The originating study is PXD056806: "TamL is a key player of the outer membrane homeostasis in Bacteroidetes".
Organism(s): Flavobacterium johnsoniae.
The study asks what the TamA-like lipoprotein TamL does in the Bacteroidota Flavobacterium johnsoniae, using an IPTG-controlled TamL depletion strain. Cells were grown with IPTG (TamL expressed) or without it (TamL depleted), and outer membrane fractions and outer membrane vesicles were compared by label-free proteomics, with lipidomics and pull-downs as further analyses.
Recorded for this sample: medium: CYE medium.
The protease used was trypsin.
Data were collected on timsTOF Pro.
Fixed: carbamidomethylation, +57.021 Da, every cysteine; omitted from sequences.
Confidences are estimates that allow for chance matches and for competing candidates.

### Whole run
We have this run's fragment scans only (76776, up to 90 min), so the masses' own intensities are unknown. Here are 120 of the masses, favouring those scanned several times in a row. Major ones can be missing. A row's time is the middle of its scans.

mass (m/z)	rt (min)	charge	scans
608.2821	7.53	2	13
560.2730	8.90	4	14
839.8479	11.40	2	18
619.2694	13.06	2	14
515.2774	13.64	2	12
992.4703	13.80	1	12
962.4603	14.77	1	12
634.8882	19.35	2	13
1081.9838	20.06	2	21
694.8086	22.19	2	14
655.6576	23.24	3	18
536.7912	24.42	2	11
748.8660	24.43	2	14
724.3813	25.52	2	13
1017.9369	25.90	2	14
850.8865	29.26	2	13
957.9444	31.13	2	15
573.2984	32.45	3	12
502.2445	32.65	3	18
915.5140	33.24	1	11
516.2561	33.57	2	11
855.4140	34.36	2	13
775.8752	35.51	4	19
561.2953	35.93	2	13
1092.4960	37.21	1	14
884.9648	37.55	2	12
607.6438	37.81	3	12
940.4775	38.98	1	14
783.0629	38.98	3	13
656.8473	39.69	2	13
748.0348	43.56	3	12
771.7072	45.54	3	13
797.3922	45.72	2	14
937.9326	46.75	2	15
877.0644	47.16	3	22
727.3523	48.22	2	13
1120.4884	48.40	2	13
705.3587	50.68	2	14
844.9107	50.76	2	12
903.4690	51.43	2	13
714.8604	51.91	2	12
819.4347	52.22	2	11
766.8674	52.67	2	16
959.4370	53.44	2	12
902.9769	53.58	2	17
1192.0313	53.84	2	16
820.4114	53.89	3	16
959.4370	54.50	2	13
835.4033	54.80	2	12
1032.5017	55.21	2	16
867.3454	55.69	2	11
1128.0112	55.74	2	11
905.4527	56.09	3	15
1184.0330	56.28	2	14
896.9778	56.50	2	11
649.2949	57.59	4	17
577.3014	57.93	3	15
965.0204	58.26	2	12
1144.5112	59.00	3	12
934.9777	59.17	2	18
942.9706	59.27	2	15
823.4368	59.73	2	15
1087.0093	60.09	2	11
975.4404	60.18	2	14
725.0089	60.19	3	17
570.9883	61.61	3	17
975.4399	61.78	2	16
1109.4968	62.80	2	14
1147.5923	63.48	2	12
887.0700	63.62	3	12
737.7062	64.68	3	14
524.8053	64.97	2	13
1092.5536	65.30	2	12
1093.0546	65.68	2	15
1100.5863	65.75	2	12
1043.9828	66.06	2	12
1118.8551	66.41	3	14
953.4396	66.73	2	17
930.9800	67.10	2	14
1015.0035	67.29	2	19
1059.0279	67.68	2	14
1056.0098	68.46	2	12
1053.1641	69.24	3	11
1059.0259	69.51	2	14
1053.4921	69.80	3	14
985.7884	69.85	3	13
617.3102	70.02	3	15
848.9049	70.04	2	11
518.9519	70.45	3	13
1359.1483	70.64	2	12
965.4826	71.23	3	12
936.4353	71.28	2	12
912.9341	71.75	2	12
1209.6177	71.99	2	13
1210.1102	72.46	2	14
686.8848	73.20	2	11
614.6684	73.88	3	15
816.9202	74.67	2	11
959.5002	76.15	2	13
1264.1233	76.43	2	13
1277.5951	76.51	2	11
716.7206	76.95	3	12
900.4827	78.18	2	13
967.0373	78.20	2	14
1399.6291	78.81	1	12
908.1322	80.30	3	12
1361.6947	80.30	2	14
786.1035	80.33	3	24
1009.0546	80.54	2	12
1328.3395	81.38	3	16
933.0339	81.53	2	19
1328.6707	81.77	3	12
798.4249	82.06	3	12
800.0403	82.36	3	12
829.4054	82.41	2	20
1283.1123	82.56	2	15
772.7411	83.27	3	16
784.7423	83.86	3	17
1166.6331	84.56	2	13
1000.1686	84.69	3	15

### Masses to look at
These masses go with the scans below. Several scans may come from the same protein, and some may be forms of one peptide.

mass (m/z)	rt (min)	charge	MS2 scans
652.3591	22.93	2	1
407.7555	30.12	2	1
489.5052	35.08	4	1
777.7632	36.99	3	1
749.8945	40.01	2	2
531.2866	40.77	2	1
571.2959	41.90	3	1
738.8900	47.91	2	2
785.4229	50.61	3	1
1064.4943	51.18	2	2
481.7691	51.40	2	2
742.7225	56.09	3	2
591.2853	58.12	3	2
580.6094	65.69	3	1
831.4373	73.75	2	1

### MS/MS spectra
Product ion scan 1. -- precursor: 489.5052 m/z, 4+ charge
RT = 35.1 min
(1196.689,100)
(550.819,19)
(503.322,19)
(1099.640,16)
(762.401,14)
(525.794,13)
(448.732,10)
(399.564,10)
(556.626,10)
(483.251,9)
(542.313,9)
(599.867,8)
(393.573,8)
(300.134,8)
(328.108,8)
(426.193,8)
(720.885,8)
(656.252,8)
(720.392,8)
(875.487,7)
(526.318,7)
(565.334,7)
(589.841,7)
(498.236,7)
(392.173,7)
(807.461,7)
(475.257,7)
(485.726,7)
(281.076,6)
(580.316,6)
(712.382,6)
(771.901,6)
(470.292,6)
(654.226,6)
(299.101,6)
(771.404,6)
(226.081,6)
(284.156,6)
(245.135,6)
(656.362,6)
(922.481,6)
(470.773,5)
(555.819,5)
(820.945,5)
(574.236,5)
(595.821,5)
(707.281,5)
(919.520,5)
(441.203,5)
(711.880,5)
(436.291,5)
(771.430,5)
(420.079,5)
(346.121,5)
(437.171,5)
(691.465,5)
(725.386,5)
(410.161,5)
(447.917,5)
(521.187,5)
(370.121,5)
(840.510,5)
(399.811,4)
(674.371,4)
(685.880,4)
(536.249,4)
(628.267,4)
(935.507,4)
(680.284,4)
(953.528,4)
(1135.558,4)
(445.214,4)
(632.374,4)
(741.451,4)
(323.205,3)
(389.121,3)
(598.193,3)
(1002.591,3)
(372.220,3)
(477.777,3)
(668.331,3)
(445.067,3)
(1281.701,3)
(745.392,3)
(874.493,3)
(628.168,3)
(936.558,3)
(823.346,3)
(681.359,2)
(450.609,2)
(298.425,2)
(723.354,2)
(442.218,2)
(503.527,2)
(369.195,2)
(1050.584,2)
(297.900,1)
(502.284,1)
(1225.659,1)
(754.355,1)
Fragment annotation:
- 372.22: y3-H2O
- 399.56: y10+++
- 436.29: internal-PPKI
- 503.32: y4
- 565.33: internal-PPKIE
- 589.84: y10-H2O++
- 632.37: y5
- 656.36: y11++
- 711.88: y12-H2O++
- 712.38: y12-NH3++
- 720.89: y12++
- 762.40: y13-H2O++
- 771.40: y13++
- 771.90: y13++ 13C
- 820.95: y14++
- 874.49: y7
- 1002.59: y8
- 1099.64: y9
- 1196.69: y10
Leading candidate: ANEVTEDPPKIEELKDK (prob. 99%)
Protein: Outer membrane transport energization protein TonB (SAMN05444388_11110, A0A1M5T6L6)

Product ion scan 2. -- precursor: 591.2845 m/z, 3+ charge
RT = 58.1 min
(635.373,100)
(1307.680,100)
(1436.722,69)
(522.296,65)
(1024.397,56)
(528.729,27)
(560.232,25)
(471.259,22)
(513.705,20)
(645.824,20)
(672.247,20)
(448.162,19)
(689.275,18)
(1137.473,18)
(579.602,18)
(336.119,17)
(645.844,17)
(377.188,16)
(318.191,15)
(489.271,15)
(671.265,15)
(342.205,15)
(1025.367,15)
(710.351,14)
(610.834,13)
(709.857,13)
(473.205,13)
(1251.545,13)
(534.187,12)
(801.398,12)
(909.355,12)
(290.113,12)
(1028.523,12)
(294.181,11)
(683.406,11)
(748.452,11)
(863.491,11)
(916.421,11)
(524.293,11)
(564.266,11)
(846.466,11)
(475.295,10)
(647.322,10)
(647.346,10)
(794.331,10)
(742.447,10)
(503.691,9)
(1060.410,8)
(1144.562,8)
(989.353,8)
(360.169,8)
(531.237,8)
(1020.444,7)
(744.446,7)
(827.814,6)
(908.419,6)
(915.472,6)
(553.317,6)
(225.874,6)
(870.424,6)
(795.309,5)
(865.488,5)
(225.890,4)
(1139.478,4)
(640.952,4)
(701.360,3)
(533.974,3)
Fragment annotation:
- 294.18: y2
- 318.19: y5++
- 336.12: b3
- 342.21: internal-DII
- 471.26: internal-KNDI
- 489.27: y8++
- 503.69: b9-H2O++
- 522.30: y4
- 534.19: b5-H2O
- 553.32: y9++
- 560.23: b10-H2O++
- 610.83: y10++
- 635.37: y5
- 645.82: y11-NH3++
- 709.86: y12-H2O++
- 710.35: y12-NH3++
- 748.45: y6
- 795.31: b7
- 846.47: y7-NH3
- 863.49: y7
- 909.36: b8
- 1024.40: b9
- 1137.47: b10
- 1307.68: y11
- 1436.72: y12
Leading candidate: DGYESDKNDIIVEFK (prob. 99%)
Protein: Peptidase S9, prolyl oligopeptidase active site domain protein (Fjoh_0636, A5FM97)

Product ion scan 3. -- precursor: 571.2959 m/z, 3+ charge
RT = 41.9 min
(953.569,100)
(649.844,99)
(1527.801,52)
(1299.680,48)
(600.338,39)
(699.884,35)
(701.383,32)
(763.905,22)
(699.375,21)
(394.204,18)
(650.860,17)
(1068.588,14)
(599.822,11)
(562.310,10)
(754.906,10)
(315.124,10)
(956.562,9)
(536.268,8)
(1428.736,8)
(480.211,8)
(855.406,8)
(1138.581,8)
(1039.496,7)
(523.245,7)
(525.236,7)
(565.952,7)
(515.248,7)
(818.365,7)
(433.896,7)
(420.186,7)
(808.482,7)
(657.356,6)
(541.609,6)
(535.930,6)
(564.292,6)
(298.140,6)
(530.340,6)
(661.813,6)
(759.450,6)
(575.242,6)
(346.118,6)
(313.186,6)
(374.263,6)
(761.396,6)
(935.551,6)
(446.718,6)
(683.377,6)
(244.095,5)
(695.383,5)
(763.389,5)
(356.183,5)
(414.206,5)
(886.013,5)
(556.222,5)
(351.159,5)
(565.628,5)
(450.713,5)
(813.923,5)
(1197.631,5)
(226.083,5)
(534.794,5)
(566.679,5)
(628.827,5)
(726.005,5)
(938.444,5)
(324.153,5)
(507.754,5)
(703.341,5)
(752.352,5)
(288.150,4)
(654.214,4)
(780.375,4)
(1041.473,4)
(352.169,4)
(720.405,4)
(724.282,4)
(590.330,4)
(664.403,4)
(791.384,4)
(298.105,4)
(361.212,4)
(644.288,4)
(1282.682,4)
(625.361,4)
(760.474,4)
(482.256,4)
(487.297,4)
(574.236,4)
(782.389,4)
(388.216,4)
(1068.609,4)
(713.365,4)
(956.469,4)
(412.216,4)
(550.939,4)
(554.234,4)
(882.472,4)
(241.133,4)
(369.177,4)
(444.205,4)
Compared with scan 1, this peptide measures about 243.13 Da lighter. Moved by the same mass, divided by the ion's charge: that scan's y8 to 759.45 (y6 here), y10 to 953.57 (y8 here), y11++ to 534.79 (y9++ here), y13++ to 649.84 (y11++ here), y14++ to 699.38 (y12++ here).
Fragment annotation:
- 298.11: b3-NH3
- 315.12: b3
- 414.21: b4
- 444.21: internal-NEVT
- 515.25: b5
- 534.79: y9++
- 565.63: precursor-NH3+++
- 644.29: b6
- 649.84: y11++
- 699.38: y12++
- 699.88: y12++ 13C
- 754.91: y13-H2O++
- 759.45: y6
- 763.91: y13++
- 935.55: y8-H2O
- 953.57: y8
- 1068.59: y9
- 1197.63: y10
Leading candidate: ANEVTEDPPKIEELK (prob. 99%)
Protein: Outer membrane transport energization protein TonB (SAMN05444388_11110, A0A1M5T6L6)

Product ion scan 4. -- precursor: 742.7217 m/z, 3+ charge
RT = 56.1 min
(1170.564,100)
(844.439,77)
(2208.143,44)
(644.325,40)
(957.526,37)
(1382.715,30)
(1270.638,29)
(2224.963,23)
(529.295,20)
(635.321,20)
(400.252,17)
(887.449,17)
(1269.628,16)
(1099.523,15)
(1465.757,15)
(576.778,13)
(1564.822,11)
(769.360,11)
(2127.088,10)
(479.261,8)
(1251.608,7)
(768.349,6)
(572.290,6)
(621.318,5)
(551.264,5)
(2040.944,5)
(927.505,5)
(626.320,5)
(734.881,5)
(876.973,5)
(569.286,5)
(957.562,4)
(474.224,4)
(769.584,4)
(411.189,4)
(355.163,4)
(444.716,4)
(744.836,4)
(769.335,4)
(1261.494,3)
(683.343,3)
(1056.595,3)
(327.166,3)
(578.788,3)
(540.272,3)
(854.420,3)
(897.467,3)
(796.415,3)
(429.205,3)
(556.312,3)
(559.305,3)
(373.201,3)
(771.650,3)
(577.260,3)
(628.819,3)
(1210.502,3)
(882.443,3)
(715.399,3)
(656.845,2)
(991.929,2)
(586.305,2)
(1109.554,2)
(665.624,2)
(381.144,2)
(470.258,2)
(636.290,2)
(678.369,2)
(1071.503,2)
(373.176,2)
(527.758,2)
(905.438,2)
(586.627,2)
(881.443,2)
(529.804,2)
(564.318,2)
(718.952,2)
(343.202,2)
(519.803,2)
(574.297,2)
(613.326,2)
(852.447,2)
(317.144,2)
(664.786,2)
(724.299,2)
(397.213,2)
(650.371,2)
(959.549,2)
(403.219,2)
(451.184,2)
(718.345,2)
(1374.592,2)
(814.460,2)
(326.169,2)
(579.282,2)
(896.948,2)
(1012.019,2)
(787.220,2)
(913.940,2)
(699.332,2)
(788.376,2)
Fragment annotation:
- 326.17: internal-EPV
- 355.16: b4-H2O
- 373.18: b4
- 400.25: y4
- 470.26: y9-H2O++
- 474.22: b5
- 479.26: y9++
- 519.80: y10-H2O++
- 529.30: y5
- 564.32: y11++
- 569.29: b6-H2O
- 576.78: b12-H2O++
- 613.33: y12-NH3++
- 626.32: y6-H2O
- 635.32: b13++
- 644.33: y6
- 683.34: b14-NH3++
- 715.40: b7
- 844.44: y8
- 876.97: y17++
- 887.45: b9
- 905.44: b18-NH3++
- 913.94: b18++
- 927.51: y18++
- 957.53: y9
- 1012.02: b20++
- 1056.60: y10
- 1099.52: b11
- 1170.56: b12
- 1251.61: b13-H2O
- 1269.63: b13
- 1382.72: b14
- 1465.76: b15-H2O
- 1564.82: b16-H2O
- 2127.09: y21
Leading candidate: VGSETIKGDPDAVLTVDEPVGK (prob. 99%)
Protein: Outer membrane transport energization protein TonB (SAMN05444388_11110, A0A1M5T6L6)

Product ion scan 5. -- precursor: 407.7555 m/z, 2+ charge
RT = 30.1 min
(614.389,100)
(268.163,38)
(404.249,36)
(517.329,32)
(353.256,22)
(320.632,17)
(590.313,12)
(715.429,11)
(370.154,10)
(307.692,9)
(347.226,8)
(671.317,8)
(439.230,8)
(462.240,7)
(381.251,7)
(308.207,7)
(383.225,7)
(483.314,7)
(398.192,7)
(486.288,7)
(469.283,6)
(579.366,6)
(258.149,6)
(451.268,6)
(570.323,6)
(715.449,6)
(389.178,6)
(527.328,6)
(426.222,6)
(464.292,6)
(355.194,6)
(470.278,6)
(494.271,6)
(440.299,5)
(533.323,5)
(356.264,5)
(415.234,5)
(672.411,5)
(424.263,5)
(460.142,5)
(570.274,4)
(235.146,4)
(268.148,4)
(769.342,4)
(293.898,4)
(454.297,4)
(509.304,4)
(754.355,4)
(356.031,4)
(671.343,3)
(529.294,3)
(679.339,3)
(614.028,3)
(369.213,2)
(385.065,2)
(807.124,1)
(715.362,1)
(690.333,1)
Fragment annotation:
- 268.16: internal-PLG
- 307.69: y6++
- 347.23: y3
- 369.21: internal-TPLG
- 404.25: y4
- 517.33: y5
- 614.39: y6
- 715.43: y7
Leading candidate: VTPLGISK (prob. 99%)
Protein: Peptidase S9, prolyl oligopeptidase active site domain protein (Fjoh_0636, A5FM97)

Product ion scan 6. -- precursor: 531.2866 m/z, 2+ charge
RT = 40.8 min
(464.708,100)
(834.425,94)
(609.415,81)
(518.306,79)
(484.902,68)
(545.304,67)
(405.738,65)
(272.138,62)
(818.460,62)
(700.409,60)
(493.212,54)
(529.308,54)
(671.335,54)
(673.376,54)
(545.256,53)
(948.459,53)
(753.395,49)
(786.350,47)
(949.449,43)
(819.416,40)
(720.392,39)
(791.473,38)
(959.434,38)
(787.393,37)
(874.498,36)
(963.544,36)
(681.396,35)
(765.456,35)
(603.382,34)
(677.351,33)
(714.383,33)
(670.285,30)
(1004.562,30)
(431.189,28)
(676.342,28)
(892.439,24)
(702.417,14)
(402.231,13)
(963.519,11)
Fragment annotation: none
Leading candidate: no reliable match

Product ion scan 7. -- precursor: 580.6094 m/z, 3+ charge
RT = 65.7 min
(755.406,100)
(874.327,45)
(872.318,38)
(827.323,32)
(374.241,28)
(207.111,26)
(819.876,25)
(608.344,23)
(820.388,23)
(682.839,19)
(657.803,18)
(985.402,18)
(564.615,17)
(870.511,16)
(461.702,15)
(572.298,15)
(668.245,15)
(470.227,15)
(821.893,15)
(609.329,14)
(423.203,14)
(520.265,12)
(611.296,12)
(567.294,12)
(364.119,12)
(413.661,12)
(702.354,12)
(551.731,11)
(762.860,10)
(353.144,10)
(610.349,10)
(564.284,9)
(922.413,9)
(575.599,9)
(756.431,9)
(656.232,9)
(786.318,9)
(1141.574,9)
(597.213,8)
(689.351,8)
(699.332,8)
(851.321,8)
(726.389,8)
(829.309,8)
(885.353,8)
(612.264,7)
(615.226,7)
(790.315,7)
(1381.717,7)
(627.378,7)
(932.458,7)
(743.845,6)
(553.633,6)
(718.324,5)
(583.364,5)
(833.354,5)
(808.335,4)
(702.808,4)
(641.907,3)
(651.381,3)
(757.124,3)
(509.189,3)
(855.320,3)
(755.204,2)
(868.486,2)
Fragment annotation:
- 364.12: b3
- 374.24: y3
- 597.21: b5-H2O
- 608.34: y5
- 615.23: b5
- 668.25: b6-H2O
- 755.41: y6
- 819.88: y14++
- 868.49: y7
- 872.32: b8
- 985.40: b9
Leading candidate: TDM(+15.99)NHAGEIFSFNLK (prob. 99%)
Protein: Peptidase S9, prolyl oligopeptidase active site domain protein (Fjoh_0636, A5FM97)

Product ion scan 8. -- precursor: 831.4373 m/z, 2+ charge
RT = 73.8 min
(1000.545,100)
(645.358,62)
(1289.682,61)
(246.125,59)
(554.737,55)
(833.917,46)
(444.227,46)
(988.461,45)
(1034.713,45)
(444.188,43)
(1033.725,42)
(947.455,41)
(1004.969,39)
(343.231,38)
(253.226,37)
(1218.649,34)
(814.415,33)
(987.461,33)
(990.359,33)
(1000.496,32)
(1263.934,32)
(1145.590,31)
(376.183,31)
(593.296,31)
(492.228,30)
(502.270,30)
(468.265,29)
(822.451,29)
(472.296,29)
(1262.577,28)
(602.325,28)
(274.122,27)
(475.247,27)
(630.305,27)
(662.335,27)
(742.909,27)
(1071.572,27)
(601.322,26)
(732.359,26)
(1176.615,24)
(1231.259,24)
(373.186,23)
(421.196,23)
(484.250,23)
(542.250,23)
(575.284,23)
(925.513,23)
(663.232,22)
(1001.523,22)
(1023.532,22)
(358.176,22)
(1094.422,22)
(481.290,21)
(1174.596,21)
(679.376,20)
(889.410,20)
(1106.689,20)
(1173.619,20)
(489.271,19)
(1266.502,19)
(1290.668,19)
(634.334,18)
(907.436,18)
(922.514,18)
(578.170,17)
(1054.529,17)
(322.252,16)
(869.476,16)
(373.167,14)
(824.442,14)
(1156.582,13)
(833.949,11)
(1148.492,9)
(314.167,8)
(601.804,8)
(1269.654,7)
Fragment annotation:
- 246.13: a2
- 274.12: b2
- 358.18: y3-H2O
- 373.19: b3
- 376.18: y3
- 444.23: b4
- 489.27: y4
- 601.32: y11-NH3++
- 634.33: a6
- 645.36: y6
- 662.34: b6
- 742.91: y14-NH3++
- 869.48: y8-NH3
- 1000.50: b9-NH3
- 1000.55: y9
- 1071.57: y10
- 1156.58: b11-NH3
- 1173.62: b11
- 1218.65: y11
- 1269.65: b12-NH3
- 1289.68: y12
Leading candidate: CLVAFANQLGVIDNK (prob. 85%); else CLVAFANQLGVINDK (prob. 5%)
More than one sequence is compatible with the scan.

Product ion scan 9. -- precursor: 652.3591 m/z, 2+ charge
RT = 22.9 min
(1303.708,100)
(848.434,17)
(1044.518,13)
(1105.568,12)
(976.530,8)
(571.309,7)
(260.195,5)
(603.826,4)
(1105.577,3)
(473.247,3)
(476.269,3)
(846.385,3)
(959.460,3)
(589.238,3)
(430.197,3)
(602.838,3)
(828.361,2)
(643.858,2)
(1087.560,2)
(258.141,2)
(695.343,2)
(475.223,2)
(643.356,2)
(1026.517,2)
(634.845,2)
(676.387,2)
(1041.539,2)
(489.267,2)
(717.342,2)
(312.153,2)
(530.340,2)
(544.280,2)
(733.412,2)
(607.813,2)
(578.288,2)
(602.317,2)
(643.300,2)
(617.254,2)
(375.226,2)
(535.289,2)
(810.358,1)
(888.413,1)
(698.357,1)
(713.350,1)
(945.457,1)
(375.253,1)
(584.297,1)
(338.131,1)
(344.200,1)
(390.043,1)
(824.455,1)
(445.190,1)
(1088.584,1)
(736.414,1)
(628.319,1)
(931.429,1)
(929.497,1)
Fragment annotation:
- 260.20: y2
- 375.23: y3
- 476.27: y4
- 544.28: y10-H2O++
- 571.31: b5
- 628.32: b6
- 643.36: precursor-H2O++
- 643.86: precursor-NH3++
- 676.39: y6
- 733.41: y7
- 848.43: y8
- 929.50: b9
- 976.53: y9
- 1026.52: b10-H2O
- 1044.52: b10
- 1087.56: y10-H2O
- 1105.58: y10
- 1303.71: precursor
Leading candidate: VVEKDGSLTDIK (prob. 99%)
Protein: Outer membrane transport energization protein TonB (SAMN05444388_11110, A0A1M5T6L6)

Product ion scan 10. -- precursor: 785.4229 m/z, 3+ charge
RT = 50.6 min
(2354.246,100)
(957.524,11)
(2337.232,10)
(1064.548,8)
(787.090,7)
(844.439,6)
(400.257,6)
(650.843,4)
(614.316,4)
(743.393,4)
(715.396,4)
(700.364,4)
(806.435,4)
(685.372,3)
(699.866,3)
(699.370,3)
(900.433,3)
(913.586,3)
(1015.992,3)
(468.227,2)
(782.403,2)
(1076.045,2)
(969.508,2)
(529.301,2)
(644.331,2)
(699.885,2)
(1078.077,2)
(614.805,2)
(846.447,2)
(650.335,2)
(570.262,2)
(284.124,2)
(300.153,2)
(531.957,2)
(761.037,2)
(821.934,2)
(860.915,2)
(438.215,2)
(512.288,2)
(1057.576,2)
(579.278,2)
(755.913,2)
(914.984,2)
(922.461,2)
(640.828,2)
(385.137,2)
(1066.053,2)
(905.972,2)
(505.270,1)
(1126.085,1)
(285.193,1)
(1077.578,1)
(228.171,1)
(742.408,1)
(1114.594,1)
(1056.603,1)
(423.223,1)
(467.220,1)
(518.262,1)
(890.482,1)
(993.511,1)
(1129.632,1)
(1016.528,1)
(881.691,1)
Against scan 4, the neutral mass is about 128.10 Da heavier. Shared peaks include scan 4's y4, y5, y6, y8, y9 and y10. Shifted by that mass, divided by the ion's charge: that scan's b13++ to 699.37 (b14++ here).
Fragment annotation:
- 228.17: b2
- 284.12: internal-PDA
- 285.19: b3
- 385.14: internal-GDPD
- 400.26: y4
- 529.30: y5
- 614.32: b12++
- 640.83: b13-H2O++
- 644.33: y6
- 699.37: b14++
- 699.87: b14++ 13C
- 700.36: b14++ 13C2
- 715.40: b7
- 743.39: y7
- 755.91: b15++
- 806.44: b16++
- 844.44: y8
- 957.52: y9
- 969.51: b19-NH3++
- 1056.60: y10
- 2354.25: precursor
Leading candidate: KVGSETIKGDPDAVLTVDEPVGK (prob. 99%)
Protein: Outer membrane transport energization protein TonB (SAMN05444388_11110, A0A1M5T6L6)

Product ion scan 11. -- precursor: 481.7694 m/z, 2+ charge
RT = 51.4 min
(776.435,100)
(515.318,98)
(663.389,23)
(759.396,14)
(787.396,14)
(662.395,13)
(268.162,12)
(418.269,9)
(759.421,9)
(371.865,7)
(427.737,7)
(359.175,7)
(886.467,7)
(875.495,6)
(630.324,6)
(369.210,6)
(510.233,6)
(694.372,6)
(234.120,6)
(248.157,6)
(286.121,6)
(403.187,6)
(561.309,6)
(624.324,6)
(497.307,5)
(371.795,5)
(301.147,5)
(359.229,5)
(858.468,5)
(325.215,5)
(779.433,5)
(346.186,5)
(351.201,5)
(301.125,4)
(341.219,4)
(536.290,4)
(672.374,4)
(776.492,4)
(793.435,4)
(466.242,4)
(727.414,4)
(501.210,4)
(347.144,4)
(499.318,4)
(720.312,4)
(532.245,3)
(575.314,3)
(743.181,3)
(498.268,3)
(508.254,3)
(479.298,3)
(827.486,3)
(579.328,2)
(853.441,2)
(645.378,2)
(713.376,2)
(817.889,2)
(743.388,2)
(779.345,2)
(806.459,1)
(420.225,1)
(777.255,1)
Fragment annotation:
- 248.16: y2
- 301.15: b3
- 369.21: internal-PGLT
- 418.27: y4
- 497.31: y5-H2O
- 515.32: y5
- 662.40: y6
- 759.40: y7-NH3
- 776.44: y7
- 858.47: y8-NH3
- 875.50: y8
Leading candidate: SVNFPGLTK (prob. 99%)
Protein: Peptidase S9, prolyl oligopeptidase active site domain protein (Fjoh_0636, A5FM97)

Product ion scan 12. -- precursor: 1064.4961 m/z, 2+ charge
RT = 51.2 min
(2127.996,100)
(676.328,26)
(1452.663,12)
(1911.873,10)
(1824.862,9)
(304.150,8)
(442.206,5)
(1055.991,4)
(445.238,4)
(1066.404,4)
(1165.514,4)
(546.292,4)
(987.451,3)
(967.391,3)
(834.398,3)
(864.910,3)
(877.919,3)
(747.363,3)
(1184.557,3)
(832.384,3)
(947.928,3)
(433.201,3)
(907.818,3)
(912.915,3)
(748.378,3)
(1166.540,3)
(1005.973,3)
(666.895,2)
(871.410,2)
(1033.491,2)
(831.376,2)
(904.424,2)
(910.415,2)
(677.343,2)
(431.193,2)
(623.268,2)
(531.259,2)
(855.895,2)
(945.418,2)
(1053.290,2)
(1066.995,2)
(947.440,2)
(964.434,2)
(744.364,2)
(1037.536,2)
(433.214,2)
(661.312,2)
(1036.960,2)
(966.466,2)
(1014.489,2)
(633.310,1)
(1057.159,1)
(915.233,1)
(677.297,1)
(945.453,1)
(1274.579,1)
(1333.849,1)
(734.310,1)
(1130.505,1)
Fragment annotation:
- 304.15: y3
- 433.21: y4-H2O
- 445.24: b4
- 546.29: b5
- 661.31: b6
- 676.33: y6
- 747.36: y7
- 831.38: y8-NH3
- 832.38: b8
- 904.42: b17-NH3++
- 912.92: b17++
- 945.42: y9-H2O
- 945.45: b9
- 947.44: b18-H2O++
- 947.93: b18-NH3++
- 1055.99: precursor-NH3++
- 1165.51: y11-H2O
- 1452.66: b14
- 1824.86: b17
- 1911.87: b18
Leading candidate: TTNKTDGNLGYDTAPQFSPT (prob. 90%)
Protein: Peptidase S9, prolyl oligopeptidase active site domain protein (Fjoh_0636, A5FM97)

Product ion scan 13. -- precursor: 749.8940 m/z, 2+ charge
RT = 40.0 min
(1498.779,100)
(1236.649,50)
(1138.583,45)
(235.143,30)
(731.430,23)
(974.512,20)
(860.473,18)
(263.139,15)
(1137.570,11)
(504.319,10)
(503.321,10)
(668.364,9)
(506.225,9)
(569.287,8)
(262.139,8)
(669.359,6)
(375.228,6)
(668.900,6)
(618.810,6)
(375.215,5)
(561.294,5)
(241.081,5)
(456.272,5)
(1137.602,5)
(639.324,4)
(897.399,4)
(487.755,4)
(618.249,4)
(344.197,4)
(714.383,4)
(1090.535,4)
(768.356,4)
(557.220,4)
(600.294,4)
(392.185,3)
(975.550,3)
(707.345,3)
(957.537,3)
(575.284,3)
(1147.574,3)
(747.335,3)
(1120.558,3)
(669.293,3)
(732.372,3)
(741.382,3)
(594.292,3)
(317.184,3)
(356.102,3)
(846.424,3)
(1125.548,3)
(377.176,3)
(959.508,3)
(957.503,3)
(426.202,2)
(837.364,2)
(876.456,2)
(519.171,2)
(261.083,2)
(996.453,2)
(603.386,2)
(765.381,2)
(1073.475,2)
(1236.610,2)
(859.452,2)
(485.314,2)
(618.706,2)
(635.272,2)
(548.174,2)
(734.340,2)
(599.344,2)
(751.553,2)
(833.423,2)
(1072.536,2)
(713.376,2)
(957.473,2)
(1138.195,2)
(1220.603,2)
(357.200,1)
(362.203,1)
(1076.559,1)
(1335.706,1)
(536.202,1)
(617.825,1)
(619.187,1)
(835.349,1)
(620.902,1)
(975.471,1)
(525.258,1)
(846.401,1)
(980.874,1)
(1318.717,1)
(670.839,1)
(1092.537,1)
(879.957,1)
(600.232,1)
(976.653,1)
Fragment annotation:
- 235.14: a2
- 262.14: y2
- 263.14: b2
- 344.20: b3-H2O
- 362.20: b3
- 375.23: y3
- 485.31: y4-H2O
- 487.76: y8++
- 503.32: y4
- 506.23: internal-VYNE
- 536.20: internal-YNEE
- 569.29: y9++
- 639.32: b5
- 668.36: y11++
- 731.43: y6
- 741.38: precursor-NH3++
- 768.36: b6
- 860.47: y7
- 897.40: b7
- 957.50: y8-NH3
- 974.51: y8
- 996.45: b8
- 1120.56: y9-NH3
- 1137.57: y9
- 1220.60: b10-NH3
- 1236.65: y10
- 1335.71: y11
- 1498.78: precursor
Leading candidate: YVVYNEEVKIDK (prob. 99%)
Protein: Peptidase S9, prolyl oligopeptidase active site domain protein (Fjoh_0636, A5FM97)

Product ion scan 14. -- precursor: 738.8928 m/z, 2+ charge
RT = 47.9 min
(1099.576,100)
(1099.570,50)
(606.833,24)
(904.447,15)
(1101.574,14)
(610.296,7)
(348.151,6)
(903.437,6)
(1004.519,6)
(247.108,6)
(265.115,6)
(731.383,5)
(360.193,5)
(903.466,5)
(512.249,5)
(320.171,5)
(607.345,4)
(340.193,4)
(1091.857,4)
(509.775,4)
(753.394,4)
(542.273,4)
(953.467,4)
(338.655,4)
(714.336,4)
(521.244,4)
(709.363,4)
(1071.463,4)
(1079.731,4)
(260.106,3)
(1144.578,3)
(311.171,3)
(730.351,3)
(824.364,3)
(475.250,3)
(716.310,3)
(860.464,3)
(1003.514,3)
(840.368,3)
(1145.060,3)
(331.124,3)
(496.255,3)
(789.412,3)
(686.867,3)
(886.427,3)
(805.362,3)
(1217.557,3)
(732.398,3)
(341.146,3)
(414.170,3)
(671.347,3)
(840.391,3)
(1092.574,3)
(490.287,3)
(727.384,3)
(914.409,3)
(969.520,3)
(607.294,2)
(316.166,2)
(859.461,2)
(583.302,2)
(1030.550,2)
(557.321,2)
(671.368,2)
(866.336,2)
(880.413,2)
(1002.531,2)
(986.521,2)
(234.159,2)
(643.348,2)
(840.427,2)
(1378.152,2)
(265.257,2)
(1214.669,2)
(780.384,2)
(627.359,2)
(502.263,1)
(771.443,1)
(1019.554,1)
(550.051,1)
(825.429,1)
Fragment annotation:
- 247.11: b2-H2O
- 265.12: b2
- 311.17: internal-PVN
- 360.19: b3-H2O
- 475.25: b4
- 490.29: y4
- 606.83: y12++
- 671.35: b6-NH3
- 727.38: b7-H2O
- 732.40: y7
- 789.41: y8
- 886.43: y9-NH3
- 903.47: y9
- 1002.53: y10
- 1099.58: y11
- 1217.56: b12
Leading candidate: YTIPVNGGNATEIK (prob. 99%)
Protein: Peptidase S9, prolyl oligopeptidase active site domain protein (Fjoh_0636, A5FM97)

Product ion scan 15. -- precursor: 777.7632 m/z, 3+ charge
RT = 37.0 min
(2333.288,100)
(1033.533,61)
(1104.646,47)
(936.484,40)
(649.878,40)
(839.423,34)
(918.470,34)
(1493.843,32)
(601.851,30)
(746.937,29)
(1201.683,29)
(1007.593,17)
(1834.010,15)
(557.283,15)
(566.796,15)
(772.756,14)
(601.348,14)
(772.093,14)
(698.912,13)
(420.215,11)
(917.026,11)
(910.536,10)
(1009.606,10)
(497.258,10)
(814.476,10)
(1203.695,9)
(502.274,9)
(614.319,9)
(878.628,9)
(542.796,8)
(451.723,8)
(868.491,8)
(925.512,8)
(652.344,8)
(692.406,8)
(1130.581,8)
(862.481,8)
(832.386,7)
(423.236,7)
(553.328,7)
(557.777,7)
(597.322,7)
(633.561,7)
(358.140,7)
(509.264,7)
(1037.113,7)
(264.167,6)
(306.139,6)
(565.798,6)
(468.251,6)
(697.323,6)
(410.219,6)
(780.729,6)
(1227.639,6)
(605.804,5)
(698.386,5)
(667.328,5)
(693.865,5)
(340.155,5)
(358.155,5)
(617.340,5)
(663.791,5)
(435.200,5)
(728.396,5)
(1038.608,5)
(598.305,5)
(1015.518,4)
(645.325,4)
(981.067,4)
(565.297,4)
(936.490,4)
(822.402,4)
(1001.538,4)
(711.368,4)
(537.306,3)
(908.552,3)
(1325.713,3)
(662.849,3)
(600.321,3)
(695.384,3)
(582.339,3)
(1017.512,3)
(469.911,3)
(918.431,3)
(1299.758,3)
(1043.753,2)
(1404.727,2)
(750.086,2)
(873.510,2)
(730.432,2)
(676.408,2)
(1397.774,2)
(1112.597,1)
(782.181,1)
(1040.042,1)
Fragment annotation:
- 420.22: b7++
- 537.31: internal-PPKVD
- 557.28: b10-NH3++
- 565.80: b10++
- 597.32: b5
- 601.35: y11++
- 605.80: b11-NH3++
- 614.32: b11++
- 649.88: y12++
- 662.85: b12++
- 711.37: b6
- 746.94: y14++
- 772.09: precursor-NH3+++
- 822.40: b7-NH3
- 839.42: b7
- 910.54: y8
- 918.47: b8-H2O
- 936.48: b8
- 1007.59: y9
- 1015.52: b9-H2O
- 1033.53: b9
- 1037.11: y19++
- 1104.65: y10
- 1130.58: b10
- 1201.68: y11
- 1227.64: b11
- 1404.73: b13-NH3
Leading candidate: EEIKPNQPPPPPPPPKVDQVK (prob. 99%)
Protein: Outer membrane transport energization protein TonB (SAMN05444388_11110, A0A1M5T6L6)

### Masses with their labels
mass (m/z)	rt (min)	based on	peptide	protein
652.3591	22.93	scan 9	VVEKDGSLTDIK	Outer membrane transport energization protein TonB (A0A1M5T6L6)
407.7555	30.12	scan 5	VTPLGISK	Peptidase S9, prolyl oligopeptidase active site domain protein (A5FM97)
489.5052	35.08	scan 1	ANEVTEDPPKIEELKDK	Outer membrane transport energization protein TonB (A0A1M5T6L6)
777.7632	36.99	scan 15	EEIKPNQPPPPPPPPKVDQVK	Outer membrane transport energization protein TonB (A0A1M5T6L6)
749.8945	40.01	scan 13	YVVYNEEVKIDK	Peptidase S9, prolyl oligopeptidase active site domain protein (A5FM97)
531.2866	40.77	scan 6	unassigned	-
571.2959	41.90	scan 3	ANEVTEDPPKIEELK	Outer membrane transport energization protein TonB (A0A1M5T6L6)
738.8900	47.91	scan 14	YTIPVNGGNATEIK	Peptidase S9, prolyl oligopeptidase active site domain protein (A5FM97)
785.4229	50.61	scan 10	KVGSETIKGDPDAVLTVDEPVGK	Outer membrane transport energization protein TonB (A0A1M5T6L6)
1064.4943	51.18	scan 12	TTNKTDGNLGYDTAPQFSPT	Peptidase S9, prolyl oligopeptidase active site domain protein (A5FM97)
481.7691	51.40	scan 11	SVNFPGLTK	Peptidase S9, prolyl oligopeptidase active site domain protein (A5FM97)
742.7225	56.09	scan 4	VGSETIKGDPDAVLTVDEPVGK	Outer membrane transport energization protein TonB (A0A1M5T6L6)
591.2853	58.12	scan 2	DGYESDKNDIIVEFK	Peptidase S9, prolyl oligopeptidase active site domain protein (A5FM97)
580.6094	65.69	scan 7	TDM(+15.99)NHAGEIFSFNLK	Peptidase S9, prolyl oligopeptidase active site domain protein (A5FM97)
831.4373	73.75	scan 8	CLVAFANQLGVIDNK	-

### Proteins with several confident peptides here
- Scans 1, 3, 4, 9, 10 and 15: 6 peptides of Outer membrane transport energization protein TonB (SAMN05444388_11110, A0A1M5T6L6). These scans cover residues 84-104, 113-152 and 209-220 of its 267 residues.
- Scans 2, 5, 7, 11, 12, 13 and 14: 7 peptides of Peptidase S9, prolyl oligopeptidase active site domain protein (Fjoh_0636, A5FM97). These scans cover residues 33-40, 64-77, 94-105, 214-233, 244-258, 298-306 and 337-351 of its 633 residues.